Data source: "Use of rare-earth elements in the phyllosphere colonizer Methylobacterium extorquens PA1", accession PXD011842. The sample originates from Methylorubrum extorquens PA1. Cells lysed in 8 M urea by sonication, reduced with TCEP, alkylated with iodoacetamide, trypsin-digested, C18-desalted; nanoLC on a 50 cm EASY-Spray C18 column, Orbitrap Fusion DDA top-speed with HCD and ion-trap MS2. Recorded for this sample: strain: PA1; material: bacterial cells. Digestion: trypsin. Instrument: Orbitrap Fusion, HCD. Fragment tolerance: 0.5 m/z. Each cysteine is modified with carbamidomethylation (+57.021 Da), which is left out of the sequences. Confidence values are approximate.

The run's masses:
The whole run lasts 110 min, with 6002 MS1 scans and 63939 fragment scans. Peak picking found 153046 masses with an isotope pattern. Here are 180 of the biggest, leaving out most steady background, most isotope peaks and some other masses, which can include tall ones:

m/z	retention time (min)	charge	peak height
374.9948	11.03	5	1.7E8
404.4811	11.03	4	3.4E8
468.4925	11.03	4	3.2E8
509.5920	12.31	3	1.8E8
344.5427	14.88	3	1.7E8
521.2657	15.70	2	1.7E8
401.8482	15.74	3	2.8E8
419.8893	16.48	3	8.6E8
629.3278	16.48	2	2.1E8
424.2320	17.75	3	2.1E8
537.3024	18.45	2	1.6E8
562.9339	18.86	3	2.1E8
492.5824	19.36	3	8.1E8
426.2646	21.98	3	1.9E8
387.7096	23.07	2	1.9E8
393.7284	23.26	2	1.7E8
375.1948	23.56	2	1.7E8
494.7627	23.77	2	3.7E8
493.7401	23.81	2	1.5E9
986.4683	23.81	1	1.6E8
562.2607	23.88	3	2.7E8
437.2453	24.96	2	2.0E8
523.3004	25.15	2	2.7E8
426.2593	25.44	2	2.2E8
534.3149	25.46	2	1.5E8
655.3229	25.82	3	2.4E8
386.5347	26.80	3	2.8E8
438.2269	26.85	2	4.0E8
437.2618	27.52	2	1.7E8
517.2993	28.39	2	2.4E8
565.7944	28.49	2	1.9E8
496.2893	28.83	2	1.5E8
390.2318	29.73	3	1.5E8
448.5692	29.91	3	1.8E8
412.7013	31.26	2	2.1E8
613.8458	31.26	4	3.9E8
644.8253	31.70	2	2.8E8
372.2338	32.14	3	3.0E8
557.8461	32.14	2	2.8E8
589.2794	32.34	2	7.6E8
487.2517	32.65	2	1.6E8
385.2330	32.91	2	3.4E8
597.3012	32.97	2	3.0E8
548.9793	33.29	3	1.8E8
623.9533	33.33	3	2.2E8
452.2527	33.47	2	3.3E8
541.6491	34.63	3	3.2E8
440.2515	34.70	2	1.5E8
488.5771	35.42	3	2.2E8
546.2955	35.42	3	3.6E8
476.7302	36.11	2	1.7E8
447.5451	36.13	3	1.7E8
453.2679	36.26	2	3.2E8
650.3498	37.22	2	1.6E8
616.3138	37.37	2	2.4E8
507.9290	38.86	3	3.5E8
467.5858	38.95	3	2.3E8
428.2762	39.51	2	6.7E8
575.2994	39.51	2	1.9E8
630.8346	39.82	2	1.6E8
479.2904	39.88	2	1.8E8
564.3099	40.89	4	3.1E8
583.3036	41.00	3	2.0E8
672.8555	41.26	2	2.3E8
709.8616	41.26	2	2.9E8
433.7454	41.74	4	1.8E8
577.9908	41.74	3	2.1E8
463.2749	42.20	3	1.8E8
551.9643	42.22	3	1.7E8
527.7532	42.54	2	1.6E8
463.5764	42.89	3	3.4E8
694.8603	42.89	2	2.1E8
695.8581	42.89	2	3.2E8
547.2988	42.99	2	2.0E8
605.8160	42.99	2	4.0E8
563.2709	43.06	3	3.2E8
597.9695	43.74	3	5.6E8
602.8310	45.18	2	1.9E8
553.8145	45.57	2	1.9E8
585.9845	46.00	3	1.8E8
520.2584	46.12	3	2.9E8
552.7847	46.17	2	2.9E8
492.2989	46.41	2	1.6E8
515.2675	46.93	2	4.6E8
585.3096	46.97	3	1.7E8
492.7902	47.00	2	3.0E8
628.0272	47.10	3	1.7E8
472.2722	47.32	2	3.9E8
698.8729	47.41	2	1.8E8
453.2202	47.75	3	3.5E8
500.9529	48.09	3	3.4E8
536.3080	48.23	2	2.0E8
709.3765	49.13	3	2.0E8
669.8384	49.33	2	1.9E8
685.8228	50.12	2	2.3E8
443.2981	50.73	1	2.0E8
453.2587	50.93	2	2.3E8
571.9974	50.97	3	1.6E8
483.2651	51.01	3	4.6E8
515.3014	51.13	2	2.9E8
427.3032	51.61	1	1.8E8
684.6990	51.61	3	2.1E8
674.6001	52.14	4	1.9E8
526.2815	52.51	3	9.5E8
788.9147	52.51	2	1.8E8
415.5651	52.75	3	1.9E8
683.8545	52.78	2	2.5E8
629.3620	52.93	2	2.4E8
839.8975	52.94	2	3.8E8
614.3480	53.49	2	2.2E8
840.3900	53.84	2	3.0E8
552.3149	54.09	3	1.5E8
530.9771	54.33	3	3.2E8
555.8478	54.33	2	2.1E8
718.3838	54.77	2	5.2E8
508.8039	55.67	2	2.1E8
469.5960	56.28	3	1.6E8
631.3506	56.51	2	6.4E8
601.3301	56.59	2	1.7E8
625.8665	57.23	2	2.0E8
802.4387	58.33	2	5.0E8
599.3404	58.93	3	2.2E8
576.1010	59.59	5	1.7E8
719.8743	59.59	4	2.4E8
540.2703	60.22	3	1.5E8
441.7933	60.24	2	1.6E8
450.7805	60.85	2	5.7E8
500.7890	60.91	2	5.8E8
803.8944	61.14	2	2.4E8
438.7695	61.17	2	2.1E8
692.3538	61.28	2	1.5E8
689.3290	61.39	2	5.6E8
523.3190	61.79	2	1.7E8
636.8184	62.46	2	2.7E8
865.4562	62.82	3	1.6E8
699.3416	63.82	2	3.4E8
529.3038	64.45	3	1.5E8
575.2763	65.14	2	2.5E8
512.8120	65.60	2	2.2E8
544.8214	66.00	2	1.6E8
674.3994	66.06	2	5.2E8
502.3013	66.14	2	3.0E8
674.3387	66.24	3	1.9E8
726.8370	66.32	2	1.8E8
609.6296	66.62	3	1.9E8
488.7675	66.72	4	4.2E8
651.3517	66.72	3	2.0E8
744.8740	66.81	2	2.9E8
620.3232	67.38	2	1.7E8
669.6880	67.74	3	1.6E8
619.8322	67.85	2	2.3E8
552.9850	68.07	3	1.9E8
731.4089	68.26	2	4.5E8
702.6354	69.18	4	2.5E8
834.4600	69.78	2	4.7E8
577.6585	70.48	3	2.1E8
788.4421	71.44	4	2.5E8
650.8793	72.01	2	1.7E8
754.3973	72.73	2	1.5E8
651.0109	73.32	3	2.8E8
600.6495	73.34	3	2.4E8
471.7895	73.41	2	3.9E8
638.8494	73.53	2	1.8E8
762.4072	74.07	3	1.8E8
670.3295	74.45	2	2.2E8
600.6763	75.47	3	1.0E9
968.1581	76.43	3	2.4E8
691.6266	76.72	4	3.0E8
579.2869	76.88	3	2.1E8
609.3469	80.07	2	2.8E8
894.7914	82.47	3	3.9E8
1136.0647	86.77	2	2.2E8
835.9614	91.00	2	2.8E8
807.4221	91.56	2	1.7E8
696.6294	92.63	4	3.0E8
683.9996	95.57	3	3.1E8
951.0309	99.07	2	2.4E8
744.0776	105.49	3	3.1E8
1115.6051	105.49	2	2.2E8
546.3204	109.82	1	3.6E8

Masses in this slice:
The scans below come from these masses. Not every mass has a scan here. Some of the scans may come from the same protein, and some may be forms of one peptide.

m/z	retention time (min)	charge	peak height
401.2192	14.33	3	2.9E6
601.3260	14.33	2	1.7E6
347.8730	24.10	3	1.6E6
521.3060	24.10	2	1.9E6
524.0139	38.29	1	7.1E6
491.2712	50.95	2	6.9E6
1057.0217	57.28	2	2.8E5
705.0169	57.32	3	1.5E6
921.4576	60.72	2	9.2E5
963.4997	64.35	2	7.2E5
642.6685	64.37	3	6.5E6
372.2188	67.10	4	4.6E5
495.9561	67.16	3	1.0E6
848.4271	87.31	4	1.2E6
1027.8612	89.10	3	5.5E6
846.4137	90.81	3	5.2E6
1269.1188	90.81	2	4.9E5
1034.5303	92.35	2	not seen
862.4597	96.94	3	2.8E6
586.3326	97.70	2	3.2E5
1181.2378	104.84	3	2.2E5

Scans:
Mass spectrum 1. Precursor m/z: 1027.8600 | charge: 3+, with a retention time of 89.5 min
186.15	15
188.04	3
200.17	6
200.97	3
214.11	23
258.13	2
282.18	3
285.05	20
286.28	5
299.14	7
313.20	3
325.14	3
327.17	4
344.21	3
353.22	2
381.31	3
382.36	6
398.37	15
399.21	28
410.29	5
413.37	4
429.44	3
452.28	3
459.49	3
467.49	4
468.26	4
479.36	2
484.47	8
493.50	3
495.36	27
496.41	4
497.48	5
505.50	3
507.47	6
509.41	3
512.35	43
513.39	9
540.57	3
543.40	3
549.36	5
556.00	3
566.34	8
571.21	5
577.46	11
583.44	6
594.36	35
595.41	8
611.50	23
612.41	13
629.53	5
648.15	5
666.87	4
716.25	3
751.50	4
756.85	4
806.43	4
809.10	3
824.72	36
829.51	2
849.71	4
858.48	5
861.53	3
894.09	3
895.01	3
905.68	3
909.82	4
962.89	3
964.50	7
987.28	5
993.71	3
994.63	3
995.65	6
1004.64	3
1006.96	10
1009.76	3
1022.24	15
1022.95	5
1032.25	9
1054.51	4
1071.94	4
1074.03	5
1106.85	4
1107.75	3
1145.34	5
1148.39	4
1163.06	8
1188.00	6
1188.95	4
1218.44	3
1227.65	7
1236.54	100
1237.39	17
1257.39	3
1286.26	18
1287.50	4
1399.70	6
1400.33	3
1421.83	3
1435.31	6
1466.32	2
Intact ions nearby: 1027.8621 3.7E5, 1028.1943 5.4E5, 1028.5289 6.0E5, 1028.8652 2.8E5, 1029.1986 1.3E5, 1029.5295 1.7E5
Hits: unidentified

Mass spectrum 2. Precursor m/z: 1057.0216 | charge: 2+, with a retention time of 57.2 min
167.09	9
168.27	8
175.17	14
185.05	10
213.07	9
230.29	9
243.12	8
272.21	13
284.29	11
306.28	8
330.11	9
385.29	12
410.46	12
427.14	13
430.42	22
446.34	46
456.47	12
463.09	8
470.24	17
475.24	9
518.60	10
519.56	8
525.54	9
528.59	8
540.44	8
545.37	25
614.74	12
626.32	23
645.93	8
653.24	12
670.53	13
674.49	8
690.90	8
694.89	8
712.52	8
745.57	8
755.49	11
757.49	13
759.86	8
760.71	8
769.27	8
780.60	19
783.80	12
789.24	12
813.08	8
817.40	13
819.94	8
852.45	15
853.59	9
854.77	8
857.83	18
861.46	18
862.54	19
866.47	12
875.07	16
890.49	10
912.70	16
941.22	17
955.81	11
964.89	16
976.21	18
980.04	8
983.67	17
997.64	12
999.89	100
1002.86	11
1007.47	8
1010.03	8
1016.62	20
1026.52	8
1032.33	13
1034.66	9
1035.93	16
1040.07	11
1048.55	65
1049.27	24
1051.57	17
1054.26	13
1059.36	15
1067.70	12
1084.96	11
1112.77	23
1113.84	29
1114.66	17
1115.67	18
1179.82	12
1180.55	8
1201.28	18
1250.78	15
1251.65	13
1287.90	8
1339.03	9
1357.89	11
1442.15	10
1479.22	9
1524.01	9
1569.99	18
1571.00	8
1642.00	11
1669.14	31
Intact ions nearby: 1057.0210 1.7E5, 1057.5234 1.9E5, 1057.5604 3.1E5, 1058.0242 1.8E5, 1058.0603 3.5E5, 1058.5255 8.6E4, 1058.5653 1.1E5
Hits:
1. DRAEIVVEANPAECEALAR | 98%
Assignments:
ion	m/z
y(1)	175.17
b(2)	272.21
y(4)	430.42
b(10)-H2O²⁺	540.44
a(7)	755.49
b(7)	783.80
b(8)	912.70
b(9)	983.67
y(18)²⁺	999.89
y(9)	1016.62
y(15)	1642.00

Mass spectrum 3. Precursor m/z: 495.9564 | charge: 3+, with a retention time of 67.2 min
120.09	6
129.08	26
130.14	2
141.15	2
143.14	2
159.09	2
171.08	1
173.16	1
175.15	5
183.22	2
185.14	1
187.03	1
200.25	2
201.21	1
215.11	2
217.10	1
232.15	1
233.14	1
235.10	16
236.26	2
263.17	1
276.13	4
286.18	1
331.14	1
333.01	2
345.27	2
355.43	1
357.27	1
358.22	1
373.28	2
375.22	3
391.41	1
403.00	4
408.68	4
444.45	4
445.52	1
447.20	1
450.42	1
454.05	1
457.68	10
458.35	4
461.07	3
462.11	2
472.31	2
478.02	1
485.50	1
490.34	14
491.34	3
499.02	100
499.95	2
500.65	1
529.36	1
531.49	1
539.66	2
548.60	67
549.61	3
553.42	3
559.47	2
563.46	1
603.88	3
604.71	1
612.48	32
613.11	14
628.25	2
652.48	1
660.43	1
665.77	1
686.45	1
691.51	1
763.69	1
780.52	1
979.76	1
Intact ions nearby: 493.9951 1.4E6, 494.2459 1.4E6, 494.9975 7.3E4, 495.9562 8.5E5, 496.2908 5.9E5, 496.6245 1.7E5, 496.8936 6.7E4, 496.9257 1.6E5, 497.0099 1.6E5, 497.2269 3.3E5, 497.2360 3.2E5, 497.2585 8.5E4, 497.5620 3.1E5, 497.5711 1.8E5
Hits:
1. DFKVPAIRDLVGR | 99%
Assignments:
ion	m/z
immonium F	120.09
y(1)	175.15
a(2)	235.10
y(9)³⁺	333.01
b(3)-H2O	373.28
y(4)	444.45
y(4)+i	445.52
y(12)³⁺	457.68
y(9)²⁺	499.02
y(10)²⁺	548.60
y(11)²⁺	612.48

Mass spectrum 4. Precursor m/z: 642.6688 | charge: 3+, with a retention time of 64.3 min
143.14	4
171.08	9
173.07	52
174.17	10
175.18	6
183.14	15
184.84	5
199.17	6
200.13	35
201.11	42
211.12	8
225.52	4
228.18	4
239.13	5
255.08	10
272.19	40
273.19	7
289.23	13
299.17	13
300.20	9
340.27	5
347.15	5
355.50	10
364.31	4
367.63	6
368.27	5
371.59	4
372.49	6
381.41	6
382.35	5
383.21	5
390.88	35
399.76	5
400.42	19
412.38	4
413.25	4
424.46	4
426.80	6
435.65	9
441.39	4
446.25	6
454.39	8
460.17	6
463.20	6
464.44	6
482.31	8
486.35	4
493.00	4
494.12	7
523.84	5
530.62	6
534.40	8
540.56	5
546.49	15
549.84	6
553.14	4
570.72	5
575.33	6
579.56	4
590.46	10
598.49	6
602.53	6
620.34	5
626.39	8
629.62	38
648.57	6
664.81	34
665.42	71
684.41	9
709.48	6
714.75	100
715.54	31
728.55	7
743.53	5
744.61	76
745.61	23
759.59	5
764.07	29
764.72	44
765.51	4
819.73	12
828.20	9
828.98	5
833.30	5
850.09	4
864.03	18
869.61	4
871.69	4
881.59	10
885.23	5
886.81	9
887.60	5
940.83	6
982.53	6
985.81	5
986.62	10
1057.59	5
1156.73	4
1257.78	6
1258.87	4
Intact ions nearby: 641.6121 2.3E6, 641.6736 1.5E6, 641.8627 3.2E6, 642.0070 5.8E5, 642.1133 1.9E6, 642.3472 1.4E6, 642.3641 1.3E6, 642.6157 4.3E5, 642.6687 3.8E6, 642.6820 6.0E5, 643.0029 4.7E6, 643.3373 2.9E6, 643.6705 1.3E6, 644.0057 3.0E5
Hits:
1. SLAQVVACDTHPLYVPR | 99%
Assignments:
ion	m/z
a(2)	173.07
b(2)-H2O	183.14
b(2)	201.11
y(2) or b(3)	272.19
b(4)	400.42
b(5)-NH3	482.31
y(4)	534.40
b(6)	598.49
y(10)²⁺	629.62
y(11)²⁺	664.81
y(12)²⁺	714.75
y(6)	744.61
y(6)+i	745.61
y(13)²⁺	764.07
y(14)²⁺ or b(15)²⁺	828.20
y(7)	881.59
y(8)	982.53
y(10)	1257.78
y(10)+i	1258.87

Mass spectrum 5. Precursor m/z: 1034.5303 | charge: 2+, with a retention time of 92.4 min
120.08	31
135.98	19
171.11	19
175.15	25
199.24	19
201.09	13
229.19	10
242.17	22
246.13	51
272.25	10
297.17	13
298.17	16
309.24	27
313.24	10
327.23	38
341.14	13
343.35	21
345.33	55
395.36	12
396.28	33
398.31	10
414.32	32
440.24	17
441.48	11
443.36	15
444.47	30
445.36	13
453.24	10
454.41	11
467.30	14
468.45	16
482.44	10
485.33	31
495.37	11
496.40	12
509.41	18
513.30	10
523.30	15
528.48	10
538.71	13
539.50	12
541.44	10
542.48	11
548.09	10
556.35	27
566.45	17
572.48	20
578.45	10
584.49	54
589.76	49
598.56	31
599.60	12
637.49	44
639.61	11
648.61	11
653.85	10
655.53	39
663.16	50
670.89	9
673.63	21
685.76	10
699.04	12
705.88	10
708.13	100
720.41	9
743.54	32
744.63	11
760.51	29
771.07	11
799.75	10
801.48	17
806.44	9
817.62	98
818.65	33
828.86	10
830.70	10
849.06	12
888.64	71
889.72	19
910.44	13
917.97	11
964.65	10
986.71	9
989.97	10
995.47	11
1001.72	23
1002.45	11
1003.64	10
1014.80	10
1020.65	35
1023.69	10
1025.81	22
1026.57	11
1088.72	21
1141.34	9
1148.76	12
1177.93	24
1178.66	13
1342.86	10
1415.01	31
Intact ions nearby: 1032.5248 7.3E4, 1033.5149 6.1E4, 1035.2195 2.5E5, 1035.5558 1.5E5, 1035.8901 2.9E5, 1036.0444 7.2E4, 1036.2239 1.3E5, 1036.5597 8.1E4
Hits: unidentified

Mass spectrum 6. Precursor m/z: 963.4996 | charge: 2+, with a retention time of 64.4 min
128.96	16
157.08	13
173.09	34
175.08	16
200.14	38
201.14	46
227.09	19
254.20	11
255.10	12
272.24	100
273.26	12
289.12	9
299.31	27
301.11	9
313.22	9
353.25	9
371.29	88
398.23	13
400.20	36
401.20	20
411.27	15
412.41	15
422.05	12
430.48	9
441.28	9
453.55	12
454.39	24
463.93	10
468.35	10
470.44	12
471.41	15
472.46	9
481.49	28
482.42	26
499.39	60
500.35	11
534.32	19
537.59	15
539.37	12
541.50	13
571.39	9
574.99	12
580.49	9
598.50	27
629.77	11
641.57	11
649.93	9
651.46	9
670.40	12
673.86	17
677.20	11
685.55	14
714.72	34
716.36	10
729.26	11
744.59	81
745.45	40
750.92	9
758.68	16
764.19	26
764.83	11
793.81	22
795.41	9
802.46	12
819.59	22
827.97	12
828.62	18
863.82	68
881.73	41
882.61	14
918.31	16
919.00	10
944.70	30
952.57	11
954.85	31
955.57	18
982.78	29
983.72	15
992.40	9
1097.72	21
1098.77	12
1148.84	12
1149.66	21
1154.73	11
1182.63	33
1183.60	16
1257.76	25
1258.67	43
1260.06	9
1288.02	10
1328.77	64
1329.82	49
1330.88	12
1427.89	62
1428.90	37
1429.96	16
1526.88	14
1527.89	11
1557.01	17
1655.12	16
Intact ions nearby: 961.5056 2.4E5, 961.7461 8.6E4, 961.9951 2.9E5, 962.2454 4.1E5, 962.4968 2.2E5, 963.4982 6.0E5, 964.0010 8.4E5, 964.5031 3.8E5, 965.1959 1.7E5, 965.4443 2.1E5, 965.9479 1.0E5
The same neutral mass as scan 4, at another charge and at about the same time. The peaks in common include scan 4's b(6), y(4), y(6), y(7), y(8), y(10), y(12)²⁺ and y(13)²⁺.
Hits:
1. SLAQVVACDTHPLYVPR | 99%
Assignments:
ion	m/z
a(2)	173.09
y(1)	175.08
b(2)	201.14
b(3)-H2O or y(2)-H2O	254.20
y(2) or b(3)	272.24
y(3)-H2O	353.25
y(3)	371.29
b(4)	400.20
a(5)	471.41
b(5)	499.39
b(5)+i	500.35
y(4)	534.32
b(6)-H2O	580.49
b(6)	598.50
a(7)	641.57
b(7)-H2O	651.46
y(12)²⁺	714.72
y(6)	744.59
y(6)+i	745.45
y(13)²⁺	764.19
y(14)²⁺ or b(15)²⁺	827.97
y(15)²⁺	863.82
y(7)	881.73
y(7)+i	882.61
b(9)	944.70
p-H2O²⁺	954.85
y(8)	982.78
y(8)+i	983.72
y(9)	1097.72
y(9)+i	1098.77
b(11)	1182.63
b(11)+i	1183.60
y(10)	1257.76
y(11)	1328.77
y(11)+i	1329.82
y(12)	1427.89
y(12)+i	1428.90
y(13)	1526.88
y(13)+i	1527.89

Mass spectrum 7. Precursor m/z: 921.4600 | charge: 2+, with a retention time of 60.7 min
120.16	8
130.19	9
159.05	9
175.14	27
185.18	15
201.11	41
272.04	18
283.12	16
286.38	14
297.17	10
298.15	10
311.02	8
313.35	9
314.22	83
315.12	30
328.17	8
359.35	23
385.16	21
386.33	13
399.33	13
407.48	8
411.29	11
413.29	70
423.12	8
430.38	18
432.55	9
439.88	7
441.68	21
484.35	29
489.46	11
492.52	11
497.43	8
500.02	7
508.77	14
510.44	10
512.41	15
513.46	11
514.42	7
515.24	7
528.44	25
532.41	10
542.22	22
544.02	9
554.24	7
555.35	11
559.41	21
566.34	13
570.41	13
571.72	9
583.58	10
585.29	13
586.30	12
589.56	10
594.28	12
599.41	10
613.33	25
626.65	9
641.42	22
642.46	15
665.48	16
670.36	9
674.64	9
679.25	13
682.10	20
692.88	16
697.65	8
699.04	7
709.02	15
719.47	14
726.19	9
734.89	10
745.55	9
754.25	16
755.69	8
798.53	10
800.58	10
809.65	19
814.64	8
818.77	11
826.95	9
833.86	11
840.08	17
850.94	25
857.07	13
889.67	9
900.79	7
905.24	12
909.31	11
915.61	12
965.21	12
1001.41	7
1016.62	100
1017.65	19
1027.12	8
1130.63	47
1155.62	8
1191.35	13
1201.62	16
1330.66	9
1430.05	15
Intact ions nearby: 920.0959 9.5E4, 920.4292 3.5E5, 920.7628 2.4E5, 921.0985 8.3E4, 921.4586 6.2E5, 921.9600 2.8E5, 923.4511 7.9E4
Compared with scan 2, the neutral mass is about 271.12 Da lighter. The peaks in common include that scan's y(1), y(4) and y(9). Shifted by that mass: scan 2's b(7) to 512.41 (b(5) here), b(8) to 641.42 (b(6) here).
Hits:
1. AEIVVEANPAECEALAR | 99%
Assignments:
ion	m/z
y(1)	175.14
b(2)	201.11
b(3)	314.22
y(3)	359.35
b(4)	413.29
y(4)	430.38
a(5)	484.35
y(9)-H2O²⁺	500.02
b(5)	512.41
y(5)	559.41
a(6)	613.33
b(6)	641.42
y(6)	719.47
a(8)	798.53
y(9)	1016.62
y(9)+i	1017.65
y(10)	1130.63
y(11)	1201.62
y(12)	1330.66

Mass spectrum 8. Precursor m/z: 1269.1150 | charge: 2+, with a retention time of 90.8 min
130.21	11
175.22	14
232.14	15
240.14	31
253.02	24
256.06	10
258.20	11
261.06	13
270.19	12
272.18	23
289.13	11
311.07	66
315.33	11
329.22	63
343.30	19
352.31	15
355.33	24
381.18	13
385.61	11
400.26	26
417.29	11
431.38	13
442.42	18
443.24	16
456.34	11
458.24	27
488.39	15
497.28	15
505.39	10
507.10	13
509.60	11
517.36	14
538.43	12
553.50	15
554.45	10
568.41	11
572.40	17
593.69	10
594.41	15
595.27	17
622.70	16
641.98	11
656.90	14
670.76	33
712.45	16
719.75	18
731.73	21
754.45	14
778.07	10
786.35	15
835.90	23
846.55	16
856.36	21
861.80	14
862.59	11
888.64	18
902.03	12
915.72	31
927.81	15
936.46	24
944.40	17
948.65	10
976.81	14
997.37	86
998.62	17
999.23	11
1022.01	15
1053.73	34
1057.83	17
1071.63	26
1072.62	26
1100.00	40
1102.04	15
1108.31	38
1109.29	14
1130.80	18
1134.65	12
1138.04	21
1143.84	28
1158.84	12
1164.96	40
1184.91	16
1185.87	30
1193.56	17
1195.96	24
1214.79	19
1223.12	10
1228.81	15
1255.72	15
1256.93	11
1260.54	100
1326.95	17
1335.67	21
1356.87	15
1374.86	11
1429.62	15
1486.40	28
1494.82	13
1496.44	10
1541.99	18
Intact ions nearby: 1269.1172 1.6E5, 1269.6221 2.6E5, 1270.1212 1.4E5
Hits:
1. HDAGPGSPYDLTAAIGQISDEVAPR | 99%
Assignments:
ion	m/z
y(1)	175.22
b(2)	253.02
y(2)	272.18
y(3)	343.30
b(4)	381.18
y(4)	442.42
b(10)	997.37
y(10)	1071.63
b(12)-H2O	1193.56
y(12)	1255.72
p-H2O²⁺	1260.54
b(14)-H2O	1335.67

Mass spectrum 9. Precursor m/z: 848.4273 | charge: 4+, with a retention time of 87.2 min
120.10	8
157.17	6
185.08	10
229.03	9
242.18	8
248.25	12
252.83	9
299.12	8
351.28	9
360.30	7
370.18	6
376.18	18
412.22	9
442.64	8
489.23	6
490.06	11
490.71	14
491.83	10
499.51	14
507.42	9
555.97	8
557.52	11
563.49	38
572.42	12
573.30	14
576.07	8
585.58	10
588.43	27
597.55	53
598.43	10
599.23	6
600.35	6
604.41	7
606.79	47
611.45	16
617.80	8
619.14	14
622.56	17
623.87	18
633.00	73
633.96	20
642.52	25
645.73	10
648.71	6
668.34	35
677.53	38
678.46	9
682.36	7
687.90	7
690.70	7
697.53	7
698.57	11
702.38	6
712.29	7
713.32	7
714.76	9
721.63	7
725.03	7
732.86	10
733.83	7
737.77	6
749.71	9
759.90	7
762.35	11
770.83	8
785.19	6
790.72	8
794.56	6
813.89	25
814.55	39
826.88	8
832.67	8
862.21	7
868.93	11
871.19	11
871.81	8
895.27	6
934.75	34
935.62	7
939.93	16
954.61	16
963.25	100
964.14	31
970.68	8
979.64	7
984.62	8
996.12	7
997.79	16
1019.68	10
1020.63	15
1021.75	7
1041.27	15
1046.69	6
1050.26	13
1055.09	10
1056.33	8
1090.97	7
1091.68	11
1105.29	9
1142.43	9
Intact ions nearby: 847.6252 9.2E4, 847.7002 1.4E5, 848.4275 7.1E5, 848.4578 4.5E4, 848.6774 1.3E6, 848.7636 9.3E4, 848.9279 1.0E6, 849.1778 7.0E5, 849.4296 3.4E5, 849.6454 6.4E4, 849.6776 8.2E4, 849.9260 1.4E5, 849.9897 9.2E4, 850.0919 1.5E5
Hits:
1. HDAGPGSPYDLTAAIGQISDEVAPREGEPVITK | 99%
Assignments:
ion	m/z
y(2)	248.25
b(8)²⁺	360.30
b(10)²⁺	499.51
y(5)	557.52
y(10)²⁺	563.49
b(14)²⁺	677.53
b(16)²⁺	762.35
y(15)²⁺	813.89
y(17)²⁺	934.75
y(18)²⁺	963.25
y(19)²⁺	1019.68
y(20)²⁺	1055.09

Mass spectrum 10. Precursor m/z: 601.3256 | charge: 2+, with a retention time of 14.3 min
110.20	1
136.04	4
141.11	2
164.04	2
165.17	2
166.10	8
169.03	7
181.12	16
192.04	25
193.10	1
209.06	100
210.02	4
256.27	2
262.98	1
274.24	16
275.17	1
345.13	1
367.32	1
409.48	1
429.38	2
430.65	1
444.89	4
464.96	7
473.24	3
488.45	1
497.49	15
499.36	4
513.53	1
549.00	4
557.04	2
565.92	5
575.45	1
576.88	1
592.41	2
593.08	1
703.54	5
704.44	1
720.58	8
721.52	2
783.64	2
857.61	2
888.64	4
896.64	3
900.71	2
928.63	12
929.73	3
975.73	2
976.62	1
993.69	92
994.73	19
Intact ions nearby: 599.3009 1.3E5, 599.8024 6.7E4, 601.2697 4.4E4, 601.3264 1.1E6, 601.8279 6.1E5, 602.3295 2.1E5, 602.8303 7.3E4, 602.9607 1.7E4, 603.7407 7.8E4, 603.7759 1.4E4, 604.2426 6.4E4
Hits:
1. AHPLRQPGAPAS | 99%
Assignments:
ion	m/z
a(2)	181.12
b(2)	209.06
y(3)	274.24
b(9)²⁺	464.96
y(10)²⁺	497.49
y(6)	499.36
b(11)²⁺	549.00
y(11)²⁺	565.92
p-H2O²⁺	592.41
b(6)	703.54
b(6)+i	704.44
b(8)	857.61
y(9)	896.64
b(9)	928.63
b(9)+i	929.73
y(10)	993.69
y(10)+i	994.73

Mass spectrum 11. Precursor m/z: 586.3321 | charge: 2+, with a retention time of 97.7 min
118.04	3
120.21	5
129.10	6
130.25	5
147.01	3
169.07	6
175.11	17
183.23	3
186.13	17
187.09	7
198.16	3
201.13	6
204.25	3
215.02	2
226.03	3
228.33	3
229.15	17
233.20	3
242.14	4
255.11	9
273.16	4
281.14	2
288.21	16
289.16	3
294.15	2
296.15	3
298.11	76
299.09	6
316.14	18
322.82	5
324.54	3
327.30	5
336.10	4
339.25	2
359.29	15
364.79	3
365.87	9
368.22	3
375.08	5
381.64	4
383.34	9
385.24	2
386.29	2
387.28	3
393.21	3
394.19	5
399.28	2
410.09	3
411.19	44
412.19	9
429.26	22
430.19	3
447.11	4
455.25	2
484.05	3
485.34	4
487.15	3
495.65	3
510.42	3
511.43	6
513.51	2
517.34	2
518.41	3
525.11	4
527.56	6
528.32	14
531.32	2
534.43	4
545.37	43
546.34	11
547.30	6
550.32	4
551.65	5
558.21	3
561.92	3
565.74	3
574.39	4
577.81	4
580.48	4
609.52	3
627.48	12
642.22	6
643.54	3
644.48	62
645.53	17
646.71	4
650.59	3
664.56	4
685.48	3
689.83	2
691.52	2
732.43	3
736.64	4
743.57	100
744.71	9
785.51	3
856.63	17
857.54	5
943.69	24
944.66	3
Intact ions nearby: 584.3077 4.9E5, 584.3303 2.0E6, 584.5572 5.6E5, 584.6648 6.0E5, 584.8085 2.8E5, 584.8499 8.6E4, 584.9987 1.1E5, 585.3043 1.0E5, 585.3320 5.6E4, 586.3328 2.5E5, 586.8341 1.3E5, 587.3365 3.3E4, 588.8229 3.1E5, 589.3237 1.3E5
Hits: no peptide assigned

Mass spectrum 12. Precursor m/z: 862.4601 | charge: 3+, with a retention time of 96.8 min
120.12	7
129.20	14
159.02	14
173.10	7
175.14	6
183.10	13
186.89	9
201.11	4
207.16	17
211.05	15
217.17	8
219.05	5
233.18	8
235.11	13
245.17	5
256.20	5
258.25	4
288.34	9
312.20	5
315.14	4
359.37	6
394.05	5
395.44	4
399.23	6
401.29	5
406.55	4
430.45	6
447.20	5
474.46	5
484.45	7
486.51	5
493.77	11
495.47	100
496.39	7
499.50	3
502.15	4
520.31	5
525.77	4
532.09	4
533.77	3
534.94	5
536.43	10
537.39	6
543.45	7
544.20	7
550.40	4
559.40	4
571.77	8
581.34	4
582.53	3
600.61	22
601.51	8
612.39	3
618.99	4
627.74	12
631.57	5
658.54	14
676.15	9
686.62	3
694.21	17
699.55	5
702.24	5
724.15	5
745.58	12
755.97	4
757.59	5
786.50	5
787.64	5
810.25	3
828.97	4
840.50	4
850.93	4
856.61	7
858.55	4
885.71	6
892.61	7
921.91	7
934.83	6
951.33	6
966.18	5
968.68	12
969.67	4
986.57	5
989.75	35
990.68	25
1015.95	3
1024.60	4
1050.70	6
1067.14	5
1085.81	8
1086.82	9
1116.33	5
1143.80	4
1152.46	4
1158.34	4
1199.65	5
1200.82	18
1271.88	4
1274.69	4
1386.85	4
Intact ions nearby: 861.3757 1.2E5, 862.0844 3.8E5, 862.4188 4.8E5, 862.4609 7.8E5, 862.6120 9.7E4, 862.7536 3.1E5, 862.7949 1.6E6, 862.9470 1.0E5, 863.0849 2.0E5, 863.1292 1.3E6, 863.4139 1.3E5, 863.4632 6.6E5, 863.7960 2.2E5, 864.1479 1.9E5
Hits:
1. KPGVAFDAVTVGEDPLPFSDLAALR | 99%
Assignments:
ion	m/z
immonium F	120.12
y(2)	288.34
y(3)	359.37
y(4)	430.45
b(10)²⁺	493.77
y(9)²⁺	495.47
b(12)²⁺	571.77
y(11)²⁺ or b(6)	600.61
b(13)-H2O²⁺	627.74
y(6)	658.54
b(14)²⁺	694.21
y(7)	745.58
b(8)	786.50
b(9)	885.71
y(8)	892.61
b(10)-H2O	968.68
b(10)	986.57
y(9)	989.75
y(9)+i	990.68
y(20)²⁺	1067.14
b(13)	1271.88
b(14)	1386.85

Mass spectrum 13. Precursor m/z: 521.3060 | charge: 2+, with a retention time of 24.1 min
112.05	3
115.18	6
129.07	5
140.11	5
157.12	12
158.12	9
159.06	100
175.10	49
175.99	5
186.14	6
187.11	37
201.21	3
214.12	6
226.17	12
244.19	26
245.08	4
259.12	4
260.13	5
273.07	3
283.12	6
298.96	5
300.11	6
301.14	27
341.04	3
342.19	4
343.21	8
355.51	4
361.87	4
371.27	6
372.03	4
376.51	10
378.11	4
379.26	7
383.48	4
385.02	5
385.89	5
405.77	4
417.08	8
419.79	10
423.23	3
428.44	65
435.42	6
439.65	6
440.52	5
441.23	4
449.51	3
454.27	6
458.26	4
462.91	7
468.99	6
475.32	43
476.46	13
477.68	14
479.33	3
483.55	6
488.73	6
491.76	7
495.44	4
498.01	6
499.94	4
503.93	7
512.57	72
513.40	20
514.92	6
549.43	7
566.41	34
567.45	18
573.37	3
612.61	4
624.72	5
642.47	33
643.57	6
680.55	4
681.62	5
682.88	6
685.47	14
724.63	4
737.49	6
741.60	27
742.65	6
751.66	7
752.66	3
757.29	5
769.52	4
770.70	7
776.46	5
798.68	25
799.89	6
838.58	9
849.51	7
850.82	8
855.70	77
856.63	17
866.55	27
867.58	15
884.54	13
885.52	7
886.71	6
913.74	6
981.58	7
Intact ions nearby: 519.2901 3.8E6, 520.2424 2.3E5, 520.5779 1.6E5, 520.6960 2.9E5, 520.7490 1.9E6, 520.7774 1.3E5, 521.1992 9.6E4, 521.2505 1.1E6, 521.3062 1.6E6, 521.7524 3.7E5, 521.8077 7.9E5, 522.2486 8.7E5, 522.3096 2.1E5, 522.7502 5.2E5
Hits:
1. SVNVERLPK | 95%
Assignments:
ion	m/z
a(2)	159.06
b(2)	187.11
y(2)-H2O	226.17
y(2)	244.19
b(3)-H2O	283.12
b(3)	301.14
b(6)²⁺	343.21
y(7)²⁺	428.44
p-H2O²⁺	512.57
y(5)	642.47
y(5)+i	643.57
b(6)	685.47
y(6)	741.60
y(6)+i	742.65
b(7)	798.68
y(7)-NH3	838.58
y(7)	855.70
y(7)+i	856.63

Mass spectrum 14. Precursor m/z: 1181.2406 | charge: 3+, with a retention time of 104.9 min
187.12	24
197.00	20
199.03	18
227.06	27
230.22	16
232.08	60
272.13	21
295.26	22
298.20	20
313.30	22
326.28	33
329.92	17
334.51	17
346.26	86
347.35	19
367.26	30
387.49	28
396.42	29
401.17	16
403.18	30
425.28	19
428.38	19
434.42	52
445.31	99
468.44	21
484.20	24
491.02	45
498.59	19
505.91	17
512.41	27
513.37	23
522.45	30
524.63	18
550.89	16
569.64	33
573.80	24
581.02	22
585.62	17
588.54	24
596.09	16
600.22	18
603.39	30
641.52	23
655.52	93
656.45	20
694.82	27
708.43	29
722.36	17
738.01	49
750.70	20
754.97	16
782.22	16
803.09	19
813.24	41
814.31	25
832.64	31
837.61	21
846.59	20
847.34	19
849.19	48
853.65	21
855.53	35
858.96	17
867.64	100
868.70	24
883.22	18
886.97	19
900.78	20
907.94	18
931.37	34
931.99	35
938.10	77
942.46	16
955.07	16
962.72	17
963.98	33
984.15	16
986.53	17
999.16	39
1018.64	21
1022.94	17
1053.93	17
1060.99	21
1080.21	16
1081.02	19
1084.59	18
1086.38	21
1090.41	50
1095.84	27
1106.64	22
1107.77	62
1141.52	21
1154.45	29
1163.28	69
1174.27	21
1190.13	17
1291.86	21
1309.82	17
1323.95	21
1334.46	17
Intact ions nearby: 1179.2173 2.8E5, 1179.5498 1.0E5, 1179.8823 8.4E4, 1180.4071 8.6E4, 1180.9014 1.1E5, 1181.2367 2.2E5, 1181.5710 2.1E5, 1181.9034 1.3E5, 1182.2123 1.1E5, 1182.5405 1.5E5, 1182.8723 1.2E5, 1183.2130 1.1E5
Hits:
1. VSEPVEVDFTNADILEGTDAEDVDLPDPIVNGR with an M+1 precursor | 90%
Assignments:
ion	m/z
b(2)	187.12
y(2)	232.08
b(3)-H2O	298.20
y(3)	346.26
y(8)²⁺	434.42
y(4)	445.31
y(9)²⁺	491.02
b(5)	512.41
y(6)	655.52
y(6)+i	656.45
y(15)²⁺	813.24
b(8)	855.53
y(8)	867.64
y(8)+i	868.70
b(21)-H2O²⁺	1107.77
b(22)²⁺	1174.27
y(12)	1309.82

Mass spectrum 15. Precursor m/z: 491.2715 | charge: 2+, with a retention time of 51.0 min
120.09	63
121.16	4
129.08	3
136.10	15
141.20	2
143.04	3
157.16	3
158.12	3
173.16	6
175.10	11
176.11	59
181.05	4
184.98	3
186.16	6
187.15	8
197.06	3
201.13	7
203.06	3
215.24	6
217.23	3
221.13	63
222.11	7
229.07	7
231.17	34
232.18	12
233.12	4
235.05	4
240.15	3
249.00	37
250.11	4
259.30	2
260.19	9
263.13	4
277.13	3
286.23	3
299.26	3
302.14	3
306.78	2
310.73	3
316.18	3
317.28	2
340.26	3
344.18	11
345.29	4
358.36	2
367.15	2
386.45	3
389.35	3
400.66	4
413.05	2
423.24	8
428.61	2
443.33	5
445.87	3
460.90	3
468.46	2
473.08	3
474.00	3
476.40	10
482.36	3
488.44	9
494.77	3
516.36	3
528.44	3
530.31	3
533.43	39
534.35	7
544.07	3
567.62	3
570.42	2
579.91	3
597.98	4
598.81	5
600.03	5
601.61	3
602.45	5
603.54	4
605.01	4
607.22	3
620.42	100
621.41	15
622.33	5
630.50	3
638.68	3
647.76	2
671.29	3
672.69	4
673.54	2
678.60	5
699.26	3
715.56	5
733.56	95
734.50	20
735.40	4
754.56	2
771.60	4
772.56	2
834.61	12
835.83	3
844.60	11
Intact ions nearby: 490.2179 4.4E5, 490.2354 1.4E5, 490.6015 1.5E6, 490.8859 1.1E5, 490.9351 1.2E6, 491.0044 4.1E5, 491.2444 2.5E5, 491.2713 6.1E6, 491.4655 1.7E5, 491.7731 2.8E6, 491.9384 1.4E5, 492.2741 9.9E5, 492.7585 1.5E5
Hits:
1. FTLSGSLTR | 99%
Assignments:
ion	m/z
y(1)	175.10
a(2)	221.13
b(2)-H2O	231.17
b(3)-H2O	344.18
y(3)	389.35
y(4)	476.40
b(5)-H2O	488.44
y(5)-NH3	516.36
y(5)	533.43
y(5)+i	534.35
y(6)-H2O	602.45
y(6)	620.42
y(6)+i	621.41
y(7)-H2O	715.56
y(7)	733.56
y(7)+i	734.50
y(8)	834.61

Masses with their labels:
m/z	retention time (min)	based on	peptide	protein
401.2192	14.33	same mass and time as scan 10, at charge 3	AHPLRQPGAPAS	maiA
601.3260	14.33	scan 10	AHPLRQPGAPAS	maiA
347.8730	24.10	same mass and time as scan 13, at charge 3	SVNVERLPK	Metal-binding protein (A0A1S1P2D2)
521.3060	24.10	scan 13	SVNVERLPK	Metal-binding protein (A0A1S1P2D2)
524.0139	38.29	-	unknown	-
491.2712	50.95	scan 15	FTLSGSLTR	Metal-binding protein (A0A1S1P2D2)
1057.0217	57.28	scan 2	DRAEIVVEANPAECEALAR	Metal-binding protein (A0A1S1P2D2)
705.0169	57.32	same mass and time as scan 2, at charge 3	DRAEIVVEANPAECEALAR	Metal-binding protein (A0A1S1P2D2)
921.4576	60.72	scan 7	AEIVVEANPAECEALAR	Metal-binding protein (A0A1S1P2D2)
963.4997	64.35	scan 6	SLAQVVACDTHPLYVPR	maiA
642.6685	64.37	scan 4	SLAQVVACDTHPLYVPR	maiA
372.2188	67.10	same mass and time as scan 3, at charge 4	DFKVPAIRDLVGR	Metal-binding protein (A0A1S1P2D2)
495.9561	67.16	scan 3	DFKVPAIRDLVGR	Metal-binding protein (A0A1S1P2D2)
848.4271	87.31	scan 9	HDAGPGSPYDLTAAIGQISDEVAPREGEPVITK	Putative Isochorismatase hydrolase (A0A2N9ALQ6)
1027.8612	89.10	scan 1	unknown	-
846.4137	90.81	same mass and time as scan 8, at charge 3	HDAGPGSPYDLTAAIGQISDEVAPR	Putative Isochorismatase hydrolase (A0A2N9ALQ6)
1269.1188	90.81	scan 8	HDAGPGSPYDLTAAIGQISDEVAPR	Putative Isochorismatase hydrolase (A0A2N9ALQ6)
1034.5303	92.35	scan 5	unknown	-
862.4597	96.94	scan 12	KPGVAFDAVTVGEDPLPFSDLAALR	Metal-binding protein (A0A1S1P2D2)
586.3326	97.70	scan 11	unknown	-
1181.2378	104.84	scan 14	VSEPVEVDFTNADILEGTDAEDVDLPDPIVNGR with an M+1 precursor	Metal-binding protein (A0A1S1P2D2)

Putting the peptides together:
- Scans 2, 3, 7, 12, 13, 14 and 15: 7 peptides of Metal-binding protein (BK022_07580, A0A1S1P2D2, Methylorubrum extorquens). These scans cover residues 12-61, 87-119 and 140-164 of its 172 residues.
- Scans 4, 6 and 10: 2 peptides of Maleylacetoacetate isomerase (maiA, A0AAX3W8V9, Methylorubrum extorquens). These scans cover residues 95-111 and 204-215 of its 215 residues.
- Scans 8 and 9: 2 peptides of Putative Isochorismatase hydrolase (TK0001_1673, A0A2N9ALQ6, Methylorubrum extorquens). These scans cover residues 70-102 of its 199 residues.